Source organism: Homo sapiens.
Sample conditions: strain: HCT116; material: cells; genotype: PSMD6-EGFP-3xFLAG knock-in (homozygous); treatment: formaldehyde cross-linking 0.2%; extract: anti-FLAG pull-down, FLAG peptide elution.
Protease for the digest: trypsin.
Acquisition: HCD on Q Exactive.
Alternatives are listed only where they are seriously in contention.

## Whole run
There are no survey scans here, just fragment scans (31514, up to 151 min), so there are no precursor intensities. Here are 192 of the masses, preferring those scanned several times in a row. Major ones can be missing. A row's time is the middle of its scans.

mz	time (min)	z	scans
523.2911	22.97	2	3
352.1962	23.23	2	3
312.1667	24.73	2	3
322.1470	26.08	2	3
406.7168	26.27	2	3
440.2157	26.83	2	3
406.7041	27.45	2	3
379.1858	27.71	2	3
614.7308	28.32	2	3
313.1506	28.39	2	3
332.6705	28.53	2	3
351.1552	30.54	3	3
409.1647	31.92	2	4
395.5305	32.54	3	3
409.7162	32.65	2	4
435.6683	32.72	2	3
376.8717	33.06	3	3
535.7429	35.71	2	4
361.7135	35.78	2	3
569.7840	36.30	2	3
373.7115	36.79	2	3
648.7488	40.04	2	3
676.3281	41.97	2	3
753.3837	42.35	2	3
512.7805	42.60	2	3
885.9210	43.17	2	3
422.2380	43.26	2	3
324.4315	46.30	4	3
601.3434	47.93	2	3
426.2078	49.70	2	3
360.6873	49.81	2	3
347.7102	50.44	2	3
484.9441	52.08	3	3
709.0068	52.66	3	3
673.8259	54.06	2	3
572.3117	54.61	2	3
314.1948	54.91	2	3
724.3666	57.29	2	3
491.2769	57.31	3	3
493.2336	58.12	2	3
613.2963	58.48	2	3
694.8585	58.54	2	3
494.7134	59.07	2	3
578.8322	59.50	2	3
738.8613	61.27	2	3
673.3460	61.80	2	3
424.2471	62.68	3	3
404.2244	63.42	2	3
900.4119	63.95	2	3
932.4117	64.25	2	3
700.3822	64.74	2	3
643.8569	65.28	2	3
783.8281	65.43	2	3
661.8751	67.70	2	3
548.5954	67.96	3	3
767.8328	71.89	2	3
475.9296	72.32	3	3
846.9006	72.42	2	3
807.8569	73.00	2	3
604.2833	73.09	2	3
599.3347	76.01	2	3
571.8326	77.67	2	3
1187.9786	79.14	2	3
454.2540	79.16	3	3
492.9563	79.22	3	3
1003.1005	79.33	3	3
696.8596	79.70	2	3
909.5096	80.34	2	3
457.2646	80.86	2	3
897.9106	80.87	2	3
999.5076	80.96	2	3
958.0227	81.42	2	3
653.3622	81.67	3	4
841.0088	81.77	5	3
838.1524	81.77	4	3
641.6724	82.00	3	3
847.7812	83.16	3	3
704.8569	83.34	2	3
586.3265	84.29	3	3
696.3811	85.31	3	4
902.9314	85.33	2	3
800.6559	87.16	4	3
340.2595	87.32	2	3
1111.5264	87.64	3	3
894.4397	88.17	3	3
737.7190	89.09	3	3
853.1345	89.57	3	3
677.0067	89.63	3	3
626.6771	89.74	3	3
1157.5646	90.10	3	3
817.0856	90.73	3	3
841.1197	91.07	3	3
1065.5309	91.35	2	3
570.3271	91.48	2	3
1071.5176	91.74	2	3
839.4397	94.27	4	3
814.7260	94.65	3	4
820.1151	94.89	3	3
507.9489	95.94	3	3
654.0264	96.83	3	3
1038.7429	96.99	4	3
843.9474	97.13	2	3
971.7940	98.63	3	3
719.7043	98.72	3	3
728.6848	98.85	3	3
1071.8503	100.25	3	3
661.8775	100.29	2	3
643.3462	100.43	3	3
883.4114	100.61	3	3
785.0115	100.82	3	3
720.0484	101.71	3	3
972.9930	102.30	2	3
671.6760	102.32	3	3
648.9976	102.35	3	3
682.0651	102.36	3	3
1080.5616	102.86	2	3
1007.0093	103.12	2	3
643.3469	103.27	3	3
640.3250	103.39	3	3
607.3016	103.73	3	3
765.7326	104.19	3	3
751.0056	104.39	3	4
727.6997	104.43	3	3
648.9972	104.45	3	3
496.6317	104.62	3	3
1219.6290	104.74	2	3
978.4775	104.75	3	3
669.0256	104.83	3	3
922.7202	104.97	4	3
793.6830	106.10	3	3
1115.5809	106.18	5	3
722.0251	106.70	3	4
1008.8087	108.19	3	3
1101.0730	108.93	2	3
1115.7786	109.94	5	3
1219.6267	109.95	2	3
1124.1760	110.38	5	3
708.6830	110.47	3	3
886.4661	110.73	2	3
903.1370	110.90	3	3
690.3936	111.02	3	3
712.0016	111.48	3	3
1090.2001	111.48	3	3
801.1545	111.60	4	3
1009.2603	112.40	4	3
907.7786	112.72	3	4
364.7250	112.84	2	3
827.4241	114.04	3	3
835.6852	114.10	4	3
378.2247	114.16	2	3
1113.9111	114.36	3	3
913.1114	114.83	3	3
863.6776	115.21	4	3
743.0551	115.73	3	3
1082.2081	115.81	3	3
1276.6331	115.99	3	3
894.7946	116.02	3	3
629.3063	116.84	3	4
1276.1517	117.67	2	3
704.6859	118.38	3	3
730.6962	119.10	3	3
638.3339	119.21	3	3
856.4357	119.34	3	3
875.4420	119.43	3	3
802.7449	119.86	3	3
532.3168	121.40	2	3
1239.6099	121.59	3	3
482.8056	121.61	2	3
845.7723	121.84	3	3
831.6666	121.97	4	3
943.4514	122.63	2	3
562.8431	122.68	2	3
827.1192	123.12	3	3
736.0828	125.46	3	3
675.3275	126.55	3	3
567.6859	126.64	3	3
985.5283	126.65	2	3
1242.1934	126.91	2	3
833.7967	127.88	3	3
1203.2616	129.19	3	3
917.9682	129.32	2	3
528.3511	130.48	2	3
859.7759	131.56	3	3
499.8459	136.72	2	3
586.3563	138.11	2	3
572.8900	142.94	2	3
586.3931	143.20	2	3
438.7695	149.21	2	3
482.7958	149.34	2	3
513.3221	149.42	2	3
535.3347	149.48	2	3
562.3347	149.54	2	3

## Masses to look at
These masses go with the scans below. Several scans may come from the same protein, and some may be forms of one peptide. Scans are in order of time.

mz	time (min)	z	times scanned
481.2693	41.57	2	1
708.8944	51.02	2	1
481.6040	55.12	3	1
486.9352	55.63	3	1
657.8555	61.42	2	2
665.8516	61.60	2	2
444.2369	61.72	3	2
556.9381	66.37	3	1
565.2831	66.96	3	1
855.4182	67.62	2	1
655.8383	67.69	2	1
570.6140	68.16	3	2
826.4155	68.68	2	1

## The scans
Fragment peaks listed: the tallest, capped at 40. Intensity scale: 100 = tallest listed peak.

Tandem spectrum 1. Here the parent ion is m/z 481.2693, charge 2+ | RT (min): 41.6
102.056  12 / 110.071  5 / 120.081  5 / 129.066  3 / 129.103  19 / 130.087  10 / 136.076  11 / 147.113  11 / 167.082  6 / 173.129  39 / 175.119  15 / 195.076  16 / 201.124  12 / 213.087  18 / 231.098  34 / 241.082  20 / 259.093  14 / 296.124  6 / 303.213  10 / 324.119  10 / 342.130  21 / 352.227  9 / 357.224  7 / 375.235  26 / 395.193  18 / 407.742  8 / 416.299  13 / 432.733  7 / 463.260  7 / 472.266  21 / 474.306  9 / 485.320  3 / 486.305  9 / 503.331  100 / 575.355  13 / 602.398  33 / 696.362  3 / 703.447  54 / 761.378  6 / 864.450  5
Peak identities: 147.113 -> y1 +K, 303.213 -> y2 +R, 416.299 -> y3 +L, 503.331 -> y4 +S, 602.398 -> y5 +V, 703.447 -> y6 +T, 352.227 -> y6++, 259.093 -> b2 +EE, 129.103 -> y1-H2O, 130.087 -> y1-NH3, 485.320 -> y4-H2O, 486.305 -> y4-NH3, 407.742 -> y7-H2O++, 241.082 -> b2-H2O, 342.130 -> b3-H2O, 102.056 -> a1, 231.098 -> a2, 472.266 -> precursor-H2O++, 173.129 -> internal TV-CO, 201.124 -> internal TV, 357.224 -> internal SLR
Call: EETVSLRK [secure]

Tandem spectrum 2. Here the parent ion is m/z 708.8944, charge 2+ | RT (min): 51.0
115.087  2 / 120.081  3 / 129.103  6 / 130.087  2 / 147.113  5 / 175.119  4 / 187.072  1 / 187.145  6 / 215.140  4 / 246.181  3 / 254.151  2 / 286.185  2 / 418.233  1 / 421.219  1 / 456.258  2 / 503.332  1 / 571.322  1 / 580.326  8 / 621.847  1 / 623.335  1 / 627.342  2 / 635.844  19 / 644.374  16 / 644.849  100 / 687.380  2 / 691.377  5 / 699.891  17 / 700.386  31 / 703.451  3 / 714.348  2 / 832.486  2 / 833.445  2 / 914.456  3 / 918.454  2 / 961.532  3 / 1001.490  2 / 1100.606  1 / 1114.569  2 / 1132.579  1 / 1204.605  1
Against scan 1, this peptide measures about 455.25 Da heavier. Shared peaks include scan 1's y1, y4 and y6. Moved by the same mass: scan 1's b2 to 714.348 (b6 here).
Peak identities: 147.113 -> y1 +K, 503.332 -> y4 +SLR, 703.451 -> y6 +TV, 832.486 -> y7 +E, 961.532 -> y8 +E, 644.374 -> y11++ +GIR, 187.072 -> b2 +EG, 456.258 -> b4 +IR, 714.348 -> b6 +EE, 914.456 -> b8 +TV, 1001.490 -> b9 +S, 1114.569 -> b10 +L, 635.844 -> b11++ +R, 129.103 -> y1-H2O, 130.087 -> y1-NH3, 286.185 -> y2-NH3, 1100.606 -> y9-NH3, 699.891 -> precursor-H2O++, 700.386 -> precursor-NH3++
Call: EGIREETVSLRK [secure]

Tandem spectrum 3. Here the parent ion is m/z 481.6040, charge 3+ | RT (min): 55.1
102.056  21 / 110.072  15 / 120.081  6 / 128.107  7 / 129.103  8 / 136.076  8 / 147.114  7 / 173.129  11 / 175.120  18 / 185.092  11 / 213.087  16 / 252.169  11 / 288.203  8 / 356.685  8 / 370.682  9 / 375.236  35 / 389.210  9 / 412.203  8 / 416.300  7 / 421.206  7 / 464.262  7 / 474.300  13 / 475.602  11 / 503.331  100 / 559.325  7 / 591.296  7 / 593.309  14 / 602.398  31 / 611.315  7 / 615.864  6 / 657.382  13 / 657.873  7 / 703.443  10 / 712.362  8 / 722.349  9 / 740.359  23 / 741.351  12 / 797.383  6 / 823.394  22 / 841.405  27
Relative to scan 2, this peptide measures about 26.02 Da heavier. Recurring here: scan 2's y1, y4 and y6. Moved by the same mass: scan 2's b2 to 213.087, b6 to 740.359.
Peak identities: 147.114 -> y1 +K, 416.300 -> y3 +LR, 503.331 -> y4 +S, 252.169 -> y4++, 602.398 -> y5 +V, 703.443 -> y6 +T, 559.325 -> y9++ +REE, 615.864 -> y10++ +I, 213.087 -> b2 +(+26.02)-EG, 611.315 -> b5 +IRE, 740.359 -> b6 +E, 370.682 -> b6++, 841.405 -> b7 +T, 421.206 -> b7++, 129.103 -> y1-H2O, 464.262 -> b4-H2O, 593.309 -> b5-H2O, 722.349 -> b6-H2O, 823.394 -> b7-H2O, 412.203 -> b7-H2O++, 185.092 -> a2, 712.362 -> a6, 475.602 -> precursor-H2O+++, 102.056 -> immonium E
Call: (+26.02)-EGIREETVSLRK [favoured]

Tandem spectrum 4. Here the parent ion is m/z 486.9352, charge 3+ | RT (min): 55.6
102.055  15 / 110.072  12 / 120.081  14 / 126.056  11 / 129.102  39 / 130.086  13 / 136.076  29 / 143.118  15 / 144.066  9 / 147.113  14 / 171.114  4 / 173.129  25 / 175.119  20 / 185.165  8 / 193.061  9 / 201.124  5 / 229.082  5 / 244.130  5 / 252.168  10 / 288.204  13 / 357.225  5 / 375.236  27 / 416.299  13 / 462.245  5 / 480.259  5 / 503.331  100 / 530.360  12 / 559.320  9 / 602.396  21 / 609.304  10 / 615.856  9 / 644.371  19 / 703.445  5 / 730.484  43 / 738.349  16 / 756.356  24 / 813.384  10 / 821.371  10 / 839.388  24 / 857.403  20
Compared with scan 2, this peptide measures about 42.01 Da heavier. Shared peaks include scan 2's y1, y4, y6 and y11++. Moved by the same mass: that scan's b2 to 229.082, b6 to 756.356.
Peak identities: 147.113 -> y1 +K, 416.299 -> y3 +LR, 503.331 -> y4 +S, 252.168 -> y4++, 602.396 -> y5 +V, 703.445 -> y6 +T, 559.320 -> y9++ +REE, 615.856 -> y10++ +I, 644.371 -> y11++ +G, 229.082 -> b2 +(+42.01)-EG, 756.356 -> b6, 857.403 -> b7 +T, 129.102 -> y1-H2O, 130.086 -> y1-NH3, 480.259 -> b4-H2O, 609.304 -> b5-H2O, 738.349 -> b6-H2O, 839.388 -> b7-H2O, 144.066 -> a1, 143.118 -> internal GI-CO, 171.114 -> internal GI, 173.129 -> internal TV-CO, 201.124 -> internal TV, 357.225 -> internal SLR, 102.055 -> immonium E
Call: (+42.01)-EGIREETVSLRK [probable]

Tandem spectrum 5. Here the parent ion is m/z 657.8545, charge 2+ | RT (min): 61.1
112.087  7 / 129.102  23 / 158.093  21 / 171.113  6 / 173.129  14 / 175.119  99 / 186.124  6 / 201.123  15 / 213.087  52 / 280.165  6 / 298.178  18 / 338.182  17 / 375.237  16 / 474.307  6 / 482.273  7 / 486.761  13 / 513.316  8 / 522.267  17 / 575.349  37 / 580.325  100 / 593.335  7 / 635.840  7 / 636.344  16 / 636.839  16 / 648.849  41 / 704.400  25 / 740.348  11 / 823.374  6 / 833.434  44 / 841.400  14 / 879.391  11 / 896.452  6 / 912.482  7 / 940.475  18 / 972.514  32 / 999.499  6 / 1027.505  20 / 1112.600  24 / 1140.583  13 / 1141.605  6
Peak identities: 175.119 -> y1 +R, 375.237 -> y3 +SL, 474.307 -> y4 +V, 575.349 -> y5 +T, 704.400 -> y6 +E, 833.434 -> y7 +E, 580.325 -> y10++ +GIR, 213.087 -> b2 +(+26.02)-EG, 482.273 -> b4 +IR, 740.348 -> b6 +EE, 841.400 -> b7 +T, 940.475 -> b8 +V, 1027.505 -> b9 +S, 1140.583 -> b10 +L, 158.093 -> y1-NH3, 972.514 -> y8-NH3, 486.761 -> y8-NH3++, 298.178 -> a3, 912.482 -> a8, 1112.600 -> a10, 648.849 -> precursor-H2O++, 171.113 -> internal GI, 173.129 -> internal TV-CO, 201.123 -> internal TV, 112.087 -> immonium R-NH3
Call: (+26.02)-EGIREETVSLR [probable]

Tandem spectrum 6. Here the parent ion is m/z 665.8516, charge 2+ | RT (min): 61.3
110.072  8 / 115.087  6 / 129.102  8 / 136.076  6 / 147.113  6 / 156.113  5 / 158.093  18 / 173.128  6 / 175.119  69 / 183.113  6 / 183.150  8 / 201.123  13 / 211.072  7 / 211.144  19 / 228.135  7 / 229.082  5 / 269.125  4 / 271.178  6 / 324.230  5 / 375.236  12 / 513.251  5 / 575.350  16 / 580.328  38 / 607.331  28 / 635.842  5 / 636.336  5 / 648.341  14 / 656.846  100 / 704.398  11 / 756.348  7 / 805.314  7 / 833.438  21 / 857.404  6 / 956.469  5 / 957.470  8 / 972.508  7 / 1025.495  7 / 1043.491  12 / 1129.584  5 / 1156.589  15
Against scan 4, this peptide measures about 128.10 Da lighter. Recurring here: that scan's b2, b6 and b7. Moved by the same mass, divided by the ion's charge: scan 4's y4 to 375.236 (y3 here), y6 to 575.350 (y5 here), y11++ to 580.328 (y10++ here).
Peak identities: 175.119 -> y1 +R, 375.236 -> y3 +SL, 575.350 -> y5 +TV, 704.398 -> y6 +E, 833.438 -> y7 +E, 580.328 -> y10++ +GIR, 229.082 -> b2 +(+42.01)-EG, 756.348 -> b6, 857.404 -> b7 +T, 956.469 -> b8 +V, 1043.491 -> b9 +S, 1156.589 -> b10 +L, 158.093 -> y1-NH3, 271.178 -> y2-NH3, 972.508 -> y8-NH3, 211.072 -> b2-H2O, 1025.495 -> b9-H2O, 513.251 -> b9-H2O++, 656.846 -> precursor-H2O++, 173.128 -> internal TV-CO, 183.113 -> internal TV-H2O, 201.123 -> internal TV
Call: (+42.01)-EGIREETVSLR [favoured]

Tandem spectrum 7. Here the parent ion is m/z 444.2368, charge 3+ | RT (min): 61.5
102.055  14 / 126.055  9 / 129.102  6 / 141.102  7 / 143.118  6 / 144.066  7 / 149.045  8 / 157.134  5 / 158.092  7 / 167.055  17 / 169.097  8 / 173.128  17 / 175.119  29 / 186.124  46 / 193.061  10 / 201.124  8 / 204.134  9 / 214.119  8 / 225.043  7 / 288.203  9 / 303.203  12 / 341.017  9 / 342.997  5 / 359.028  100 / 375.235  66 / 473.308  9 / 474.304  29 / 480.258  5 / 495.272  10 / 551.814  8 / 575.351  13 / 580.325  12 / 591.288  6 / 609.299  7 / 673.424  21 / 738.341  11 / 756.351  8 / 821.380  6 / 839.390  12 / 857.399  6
Relative to scan 4, the neutral mass is about 128.10 Da lighter. The peaks in common include that scan's b6 and b7. Shifted by that mass, divided by the ion's charge: scan 4's y3 to 288.203 (y2 here), y4 to 375.235 (y3 here), y5 to 474.304 (y4 here), y6 to 575.351 (y5 here), y9++ to 495.272 (y8++ here).
Peak identities: 175.119 -> y1 +R, 288.203 -> y2 +L, 375.235 -> y3 +S, 474.304 -> y4 +V, 575.351 -> y5 +T, 495.272 -> y8++ +REE, 551.814 -> y9++ +I, 580.325 -> y10++ +G, 756.351 -> b6, 857.399 -> b7 +T, 158.092 -> y1-NH3, 480.258 -> b4-H2O, 609.299 -> b5-H2O, 738.341 -> b6-H2O, 839.390 -> b7-H2O, 144.066 -> a1, 173.128 -> internal TV-CO, 201.124 -> internal TV, 102.055 -> immonium E
Call: (+42.01)-EGIREETVSLR [probable]

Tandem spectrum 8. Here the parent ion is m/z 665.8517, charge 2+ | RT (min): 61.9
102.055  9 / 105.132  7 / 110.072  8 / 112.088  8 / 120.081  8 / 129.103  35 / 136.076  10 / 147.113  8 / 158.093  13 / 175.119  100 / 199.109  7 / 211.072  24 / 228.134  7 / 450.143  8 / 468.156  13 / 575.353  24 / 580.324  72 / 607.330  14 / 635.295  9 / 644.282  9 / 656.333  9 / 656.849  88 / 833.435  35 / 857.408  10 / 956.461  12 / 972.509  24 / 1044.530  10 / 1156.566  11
Same neutral mass as scan 7, at another charge and at about the same time. Recurring here: that scan's b7, y1, y5 and y10++.
Peak identities: 175.119 -> y1 +R, 575.353 -> y5, 833.435 -> y7 +EE, 580.324 -> y10++ +GIR, 857.408 -> b7, 956.461 -> b8 +V, 1156.566 -> b10 +SL, 158.093 -> y1-NH3, 972.509 -> y8-NH3, 211.072 -> b2-H2O, 656.849 -> precursor-H2O++, 102.055 -> immonium E, 112.088 -> immonium R-NH3
Call: (+42.01)-EGIREETVSLR [probable]

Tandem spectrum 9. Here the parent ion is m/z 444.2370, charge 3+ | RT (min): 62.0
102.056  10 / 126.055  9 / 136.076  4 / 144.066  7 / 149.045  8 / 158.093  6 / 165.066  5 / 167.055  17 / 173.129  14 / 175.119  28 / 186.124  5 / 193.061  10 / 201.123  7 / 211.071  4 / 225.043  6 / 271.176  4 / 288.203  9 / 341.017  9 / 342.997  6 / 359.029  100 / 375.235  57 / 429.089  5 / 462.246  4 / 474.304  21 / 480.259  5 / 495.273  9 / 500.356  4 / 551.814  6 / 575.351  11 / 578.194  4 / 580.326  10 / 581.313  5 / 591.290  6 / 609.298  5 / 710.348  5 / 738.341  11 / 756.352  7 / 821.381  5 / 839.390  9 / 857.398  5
The same neutral mass as scan 8, at another charge and at about the same time. Shared peaks include scan 8's b7, y1, y5 and y10++.
Peak identities: 175.119 -> y1 +R, 288.203 -> y2 +L, 375.235 -> y3 +S, 474.304 -> y4 +V, 575.351 -> y5 +T, 495.273 -> y8++ +REE, 551.814 -> y9++ +I, 580.326 -> y10++ +G, 756.352 -> b6, 857.398 -> b7 +T, 158.093 -> y1-NH3, 271.176 -> y2-NH3, 211.071 -> b2-H2O, 480.259 -> b4-H2O, 609.298 -> b5-H2O, 738.341 -> b6-H2O, 839.390 -> b7-H2O, 144.066 -> a1, 173.129 -> internal TV-CO, 201.123 -> internal TV, 102.056 -> immonium E
Call: (+42.01)-EGIREETVSLR [probable]

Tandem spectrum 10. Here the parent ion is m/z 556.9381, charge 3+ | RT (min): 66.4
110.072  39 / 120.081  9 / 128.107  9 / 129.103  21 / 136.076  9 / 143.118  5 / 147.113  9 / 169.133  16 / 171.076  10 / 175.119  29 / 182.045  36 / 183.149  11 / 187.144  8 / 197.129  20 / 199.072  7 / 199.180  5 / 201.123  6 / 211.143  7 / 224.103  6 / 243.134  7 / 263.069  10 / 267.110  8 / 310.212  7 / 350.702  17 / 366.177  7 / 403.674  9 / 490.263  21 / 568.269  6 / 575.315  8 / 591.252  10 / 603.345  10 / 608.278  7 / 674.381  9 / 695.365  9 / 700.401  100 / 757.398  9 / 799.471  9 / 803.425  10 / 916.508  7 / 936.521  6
Peak identities: 175.119 -> y1 +R, 490.263 -> y4 +SLD, 603.345 -> y5 +L, 700.401 -> y6 +P, 350.702 -> y6++, 799.471 -> y7 +V, 936.521 -> y8 +H, 263.069 -> b2 +N(+0.98)M(+15.99), 695.365 -> y12-NH3++, 199.072 -> b2-CH4SO, 169.133 -> internal VP-CO, 183.149 -> internal PL-CO, 197.129 -> internal VP, 201.123 -> internal LS, 211.143 -> internal PL, 267.110 -> internal EH, 310.212 -> internal VPL, 366.177 -> internal VEH, 110.072 -> immonium H
Call: N(+0.98)M(+15.99)QNVEHVPLSLDR [probable]

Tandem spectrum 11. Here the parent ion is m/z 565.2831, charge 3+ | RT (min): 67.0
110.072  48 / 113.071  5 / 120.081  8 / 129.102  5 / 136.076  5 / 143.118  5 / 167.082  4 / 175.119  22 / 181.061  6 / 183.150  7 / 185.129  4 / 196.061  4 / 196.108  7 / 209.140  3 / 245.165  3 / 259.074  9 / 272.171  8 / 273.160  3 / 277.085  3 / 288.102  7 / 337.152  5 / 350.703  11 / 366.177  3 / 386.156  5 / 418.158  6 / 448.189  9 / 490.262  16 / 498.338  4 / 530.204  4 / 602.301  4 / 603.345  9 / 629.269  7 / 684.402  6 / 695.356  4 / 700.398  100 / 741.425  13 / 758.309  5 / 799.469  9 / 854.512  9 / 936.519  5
Compared with scan 10, the neutral mass is about 25.04 Da heavier. The peaks in common include that scan's y1, y4, y5, y6, y6++, y7 and y8. Moved by the same mass: scan 10's b2 to 288.102.
Peak identities: 175.119 -> y1 +R, 490.262 -> y4 +SLD, 603.345 -> y5 +L, 700.398 -> y6 +P, 350.703 -> y6++, 799.469 -> y7 +V, 936.519 -> y8 +H, 288.102 -> b2 +(+26.02)-NM(+15.99), 530.204 -> b4 +QN, 629.269 -> b5 +V, 758.309 -> b6 +E, 448.189 -> b7++ +H, 695.356 -> y12-NH3++, 113.071 -> a1, 366.177 -> internal VEH, 110.072 -> immonium H
Call: (+26.02)-NM(+15.99)QNVEHVPLSLDR [probable]

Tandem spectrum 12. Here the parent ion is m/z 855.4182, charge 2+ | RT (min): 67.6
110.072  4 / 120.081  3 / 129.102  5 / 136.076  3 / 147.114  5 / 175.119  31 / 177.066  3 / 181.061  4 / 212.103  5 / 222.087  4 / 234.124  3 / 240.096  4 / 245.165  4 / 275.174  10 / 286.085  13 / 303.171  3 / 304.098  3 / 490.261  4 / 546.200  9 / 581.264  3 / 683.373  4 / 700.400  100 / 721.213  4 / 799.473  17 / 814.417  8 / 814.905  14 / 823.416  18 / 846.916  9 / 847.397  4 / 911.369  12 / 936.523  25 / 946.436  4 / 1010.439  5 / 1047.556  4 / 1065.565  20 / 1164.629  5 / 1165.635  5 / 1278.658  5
Relative to scan 11, this peptide measures about 15.99 Da heavier. The peaks in common include scan 11's y1, y4, y6, y7 and y8. Moved by the same mass: that scan's b2 to 304.098, b4 to 546.200.
Peak identities: 175.119 -> y1 +R, 490.261 -> y4 +SLD, 700.400 -> y6 +PL, 799.473 -> y7 +V, 936.523 -> y8 +H, 1065.565 -> y9 +E, 1164.629 -> y10 +V, 1278.658 -> y11 +N, 304.098 -> b2 +(+42.01)-NM(+15.99), 546.200 -> b4 +QN, 911.369 -> b7 +VEH, 1010.439 -> b8 +V, 683.373 -> y6-NH3, 1047.556 -> y9-H2O, 240.096 -> b2-CH4SO, 286.085 -> b2-H2O, 946.436 -> b8-CH4SO, 823.416 -> precursor-CH4SO++, 846.916 -> precursor-NH3++, 110.072 -> immonium H, 1165.635 -> y10 M+1
Call: (+42.01)-NM(+15.99)QNVEHVPLSLDR [probable]

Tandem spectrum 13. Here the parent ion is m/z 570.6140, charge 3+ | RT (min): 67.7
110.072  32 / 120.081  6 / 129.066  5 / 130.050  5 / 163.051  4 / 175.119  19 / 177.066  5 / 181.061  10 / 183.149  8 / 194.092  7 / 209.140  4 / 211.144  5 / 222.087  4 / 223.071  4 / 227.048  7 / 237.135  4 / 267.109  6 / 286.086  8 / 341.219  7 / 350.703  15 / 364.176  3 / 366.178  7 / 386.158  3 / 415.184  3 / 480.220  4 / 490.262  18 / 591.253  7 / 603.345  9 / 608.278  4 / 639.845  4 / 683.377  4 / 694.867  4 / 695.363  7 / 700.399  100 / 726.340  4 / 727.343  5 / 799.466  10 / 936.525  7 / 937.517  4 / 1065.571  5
The same neutral mass as scan 12, at another charge and at about the same time. Recurring here: that scan's y1, y4, y6, y7, y8 and y9.
Peak identities: 175.119 -> y1 +R, 490.262 -> y4 +SLD, 603.345 -> y5 +L, 700.399 -> y6 +P, 350.703 -> y6++, 799.466 -> y7 +V, 936.525 -> y8 +H, 1065.571 -> y9 +E, 639.845 -> y11++ +NV, 683.377 -> y6-NH3, 694.867 -> y12-H2O++, 695.363 -> y12-NH3++, 286.086 -> b2-H2O, 129.066 -> a1, 183.149 -> internal PL-CO, 209.140 -> internal HV-CO, 211.144 -> internal PL, 237.135 -> internal HV, 267.109 -> internal EH, 366.178 -> internal VEH, 480.220 -> internal NVEH, 110.072 -> immonium H
Call: (+42.01)-NM(+15.99)QNVEHVPLSLDR [probable]

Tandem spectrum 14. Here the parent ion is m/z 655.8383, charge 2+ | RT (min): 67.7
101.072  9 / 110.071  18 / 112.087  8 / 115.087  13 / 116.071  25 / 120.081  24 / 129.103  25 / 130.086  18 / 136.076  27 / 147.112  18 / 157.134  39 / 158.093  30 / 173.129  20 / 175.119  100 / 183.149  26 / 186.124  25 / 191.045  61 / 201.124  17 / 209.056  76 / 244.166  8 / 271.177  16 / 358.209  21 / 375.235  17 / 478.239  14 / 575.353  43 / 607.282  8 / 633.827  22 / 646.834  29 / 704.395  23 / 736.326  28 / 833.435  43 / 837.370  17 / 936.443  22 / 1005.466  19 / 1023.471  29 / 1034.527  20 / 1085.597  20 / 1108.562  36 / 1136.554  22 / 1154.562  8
Compared with scan 5, the neutral mass is about 4.03 Da lighter. Recurring here: scan 5's y1, y3, y5, y6 and y7. Shifted by that mass: scan 5's b2 to 209.056, b4 to 478.239, b6 to 736.326, b7 to 837.370, b8 to 936.443.
Peak identities: 175.119 -> y1 +R, 375.235 -> y3 +SL, 575.353 -> y5 +TV, 704.395 -> y6 +E, 833.435 -> y7 +E, 209.056 -> b2 +E(+21.98)G, 478.239 -> b4 +IR, 607.282 -> b5 +E, 736.326 -> b6 +E, 837.370 -> b7 +T, 936.443 -> b8 +V, 1023.471 -> b9 +S, 1136.554 -> b10 +L, 158.093 -> y1-NH3, 271.177 -> y2-NH3, 358.209 -> y3-NH3, 1085.597 -> y9-NH3, 191.045 -> b2-H2O, 1005.466 -> b9-H2O, 1108.562 -> a10, 646.834 -> precursor-H2O++, 173.129 -> internal TV-CO, 201.124 -> internal TV, 112.087 -> immonium R-NH3
Call: EGIREETVSLR and a sodium ion in place of a proton (+21.982 Da), position not fixed by the fragments [probable]

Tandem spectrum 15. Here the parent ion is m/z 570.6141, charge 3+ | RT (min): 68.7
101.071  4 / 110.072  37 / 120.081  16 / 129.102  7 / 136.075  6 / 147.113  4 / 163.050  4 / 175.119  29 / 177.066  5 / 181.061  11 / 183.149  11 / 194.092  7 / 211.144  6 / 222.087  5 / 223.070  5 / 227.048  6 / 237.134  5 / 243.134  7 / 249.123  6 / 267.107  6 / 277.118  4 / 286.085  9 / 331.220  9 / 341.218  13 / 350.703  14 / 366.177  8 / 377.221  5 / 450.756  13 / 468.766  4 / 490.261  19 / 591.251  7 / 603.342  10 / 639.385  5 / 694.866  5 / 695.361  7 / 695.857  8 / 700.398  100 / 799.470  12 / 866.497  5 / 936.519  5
Peak identities: 175.119 -> y1 +R, 490.261 -> y4 +SLD, 603.342 -> y5 +L, 700.398 -> y6 +P, 350.703 -> y6++, 799.470 -> y7 +V, 936.519 -> y8 +H, 468.766 -> y8++, 694.866 -> y12-H2O++, 695.361 -> y12-NH3++, 286.085 -> b2-H2O, 183.149 -> internal PL-CO, 211.144 -> internal PL, 237.134 -> internal HV, 267.107 -> internal EH, 366.177 -> internal VEH, 101.071 -> immonium Q, 110.072 -> immonium H, 695.857 -> y12-NH3++ M+1
Call: (+42.01)-NM(+15.99)QNVEHVPLSLDR [uncertain]

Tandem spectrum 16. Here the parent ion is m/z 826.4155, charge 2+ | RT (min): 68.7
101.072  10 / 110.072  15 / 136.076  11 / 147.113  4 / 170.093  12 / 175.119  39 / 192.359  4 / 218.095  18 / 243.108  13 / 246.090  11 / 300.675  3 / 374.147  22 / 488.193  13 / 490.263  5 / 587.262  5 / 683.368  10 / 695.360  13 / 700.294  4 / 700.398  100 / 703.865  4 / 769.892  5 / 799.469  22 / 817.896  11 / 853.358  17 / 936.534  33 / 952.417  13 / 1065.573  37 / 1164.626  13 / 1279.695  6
Relative to scan 10, this peptide measures about 16.98 Da lighter. Shared peaks include that scan's y1, y4, y6, y7 and y8. Moved by the same mass: that scan's b2 to 246.090.
Peak identities: 175.119 -> y1 +R, 490.263 -> y4 +SLD, 700.398 -> y6 +PL, 799.469 -> y7 +V, 936.534 -> y8 +H, 1065.573 -> y9 +E, 1164.626 -> y10 +V, 703.865 -> y12++ +QN, 246.090 -> b2 +NM, 374.147 -> b3 +Q, 488.193 -> b4 +N, 587.262 -> b5 +V, 853.358 -> b7 +EH, 952.417 -> b8 +V, 683.368 -> y6-NH3, 695.360 -> y12-NH3++, 218.095 -> a2, 817.896 -> precursor-NH3++, 243.108 -> internal QN, 101.072 -> immonium Q, 110.072 -> immonium H
Call: NMQNVEHVPLSLDR [secure]

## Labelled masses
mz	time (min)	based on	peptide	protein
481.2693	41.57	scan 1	EETVSLRK	PSMB1
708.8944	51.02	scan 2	EGIREETVSLRK	PSMB1
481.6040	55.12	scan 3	(+26.02)-EGIREETVSLRK (uncertain)	PSMB1, if the peptide is right
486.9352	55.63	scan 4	(+42.01)-EGIREETVSLRK	PSMB1
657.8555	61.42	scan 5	(+26.02)-EGIREETVSLR	PSMB1
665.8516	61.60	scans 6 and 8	(+42.01)-EGIREETVSLR	PSMB1
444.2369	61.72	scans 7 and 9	(+42.01)-EGIREETVSLR	PSMB1
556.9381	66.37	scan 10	N(+0.98)M(+15.99)QNVEHVPLSLDR	PSMB1
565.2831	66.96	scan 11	(+26.02)-NM(+15.99)QNVEHVPLSLDR	PSMB1
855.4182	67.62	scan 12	(+42.01)-NM(+15.99)QNVEHVPLSLDR	PSMB1
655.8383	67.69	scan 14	EGIREETVSLR and a sodium ion in place of a proton (+21.982 Da), position not fixed by the fragments	PSMB1
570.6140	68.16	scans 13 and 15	(+42.01)-NM(+15.99)QNVEHVPLSLDR	PSMB1
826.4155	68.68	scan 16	NMQNVEHVPLSLDR	PSMB1

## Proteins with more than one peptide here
- Scans 1, 2, 4, 5, 7, 8, 9, 10, 11, 12, 13, 14 and 16: 4 peptides of Proteasome subunit beta type-1 (PSMB1, P20618). These scans cover residues 185-198 and 229-240 of its 241 residues. Scans 3, 6 and 15 may belong here too.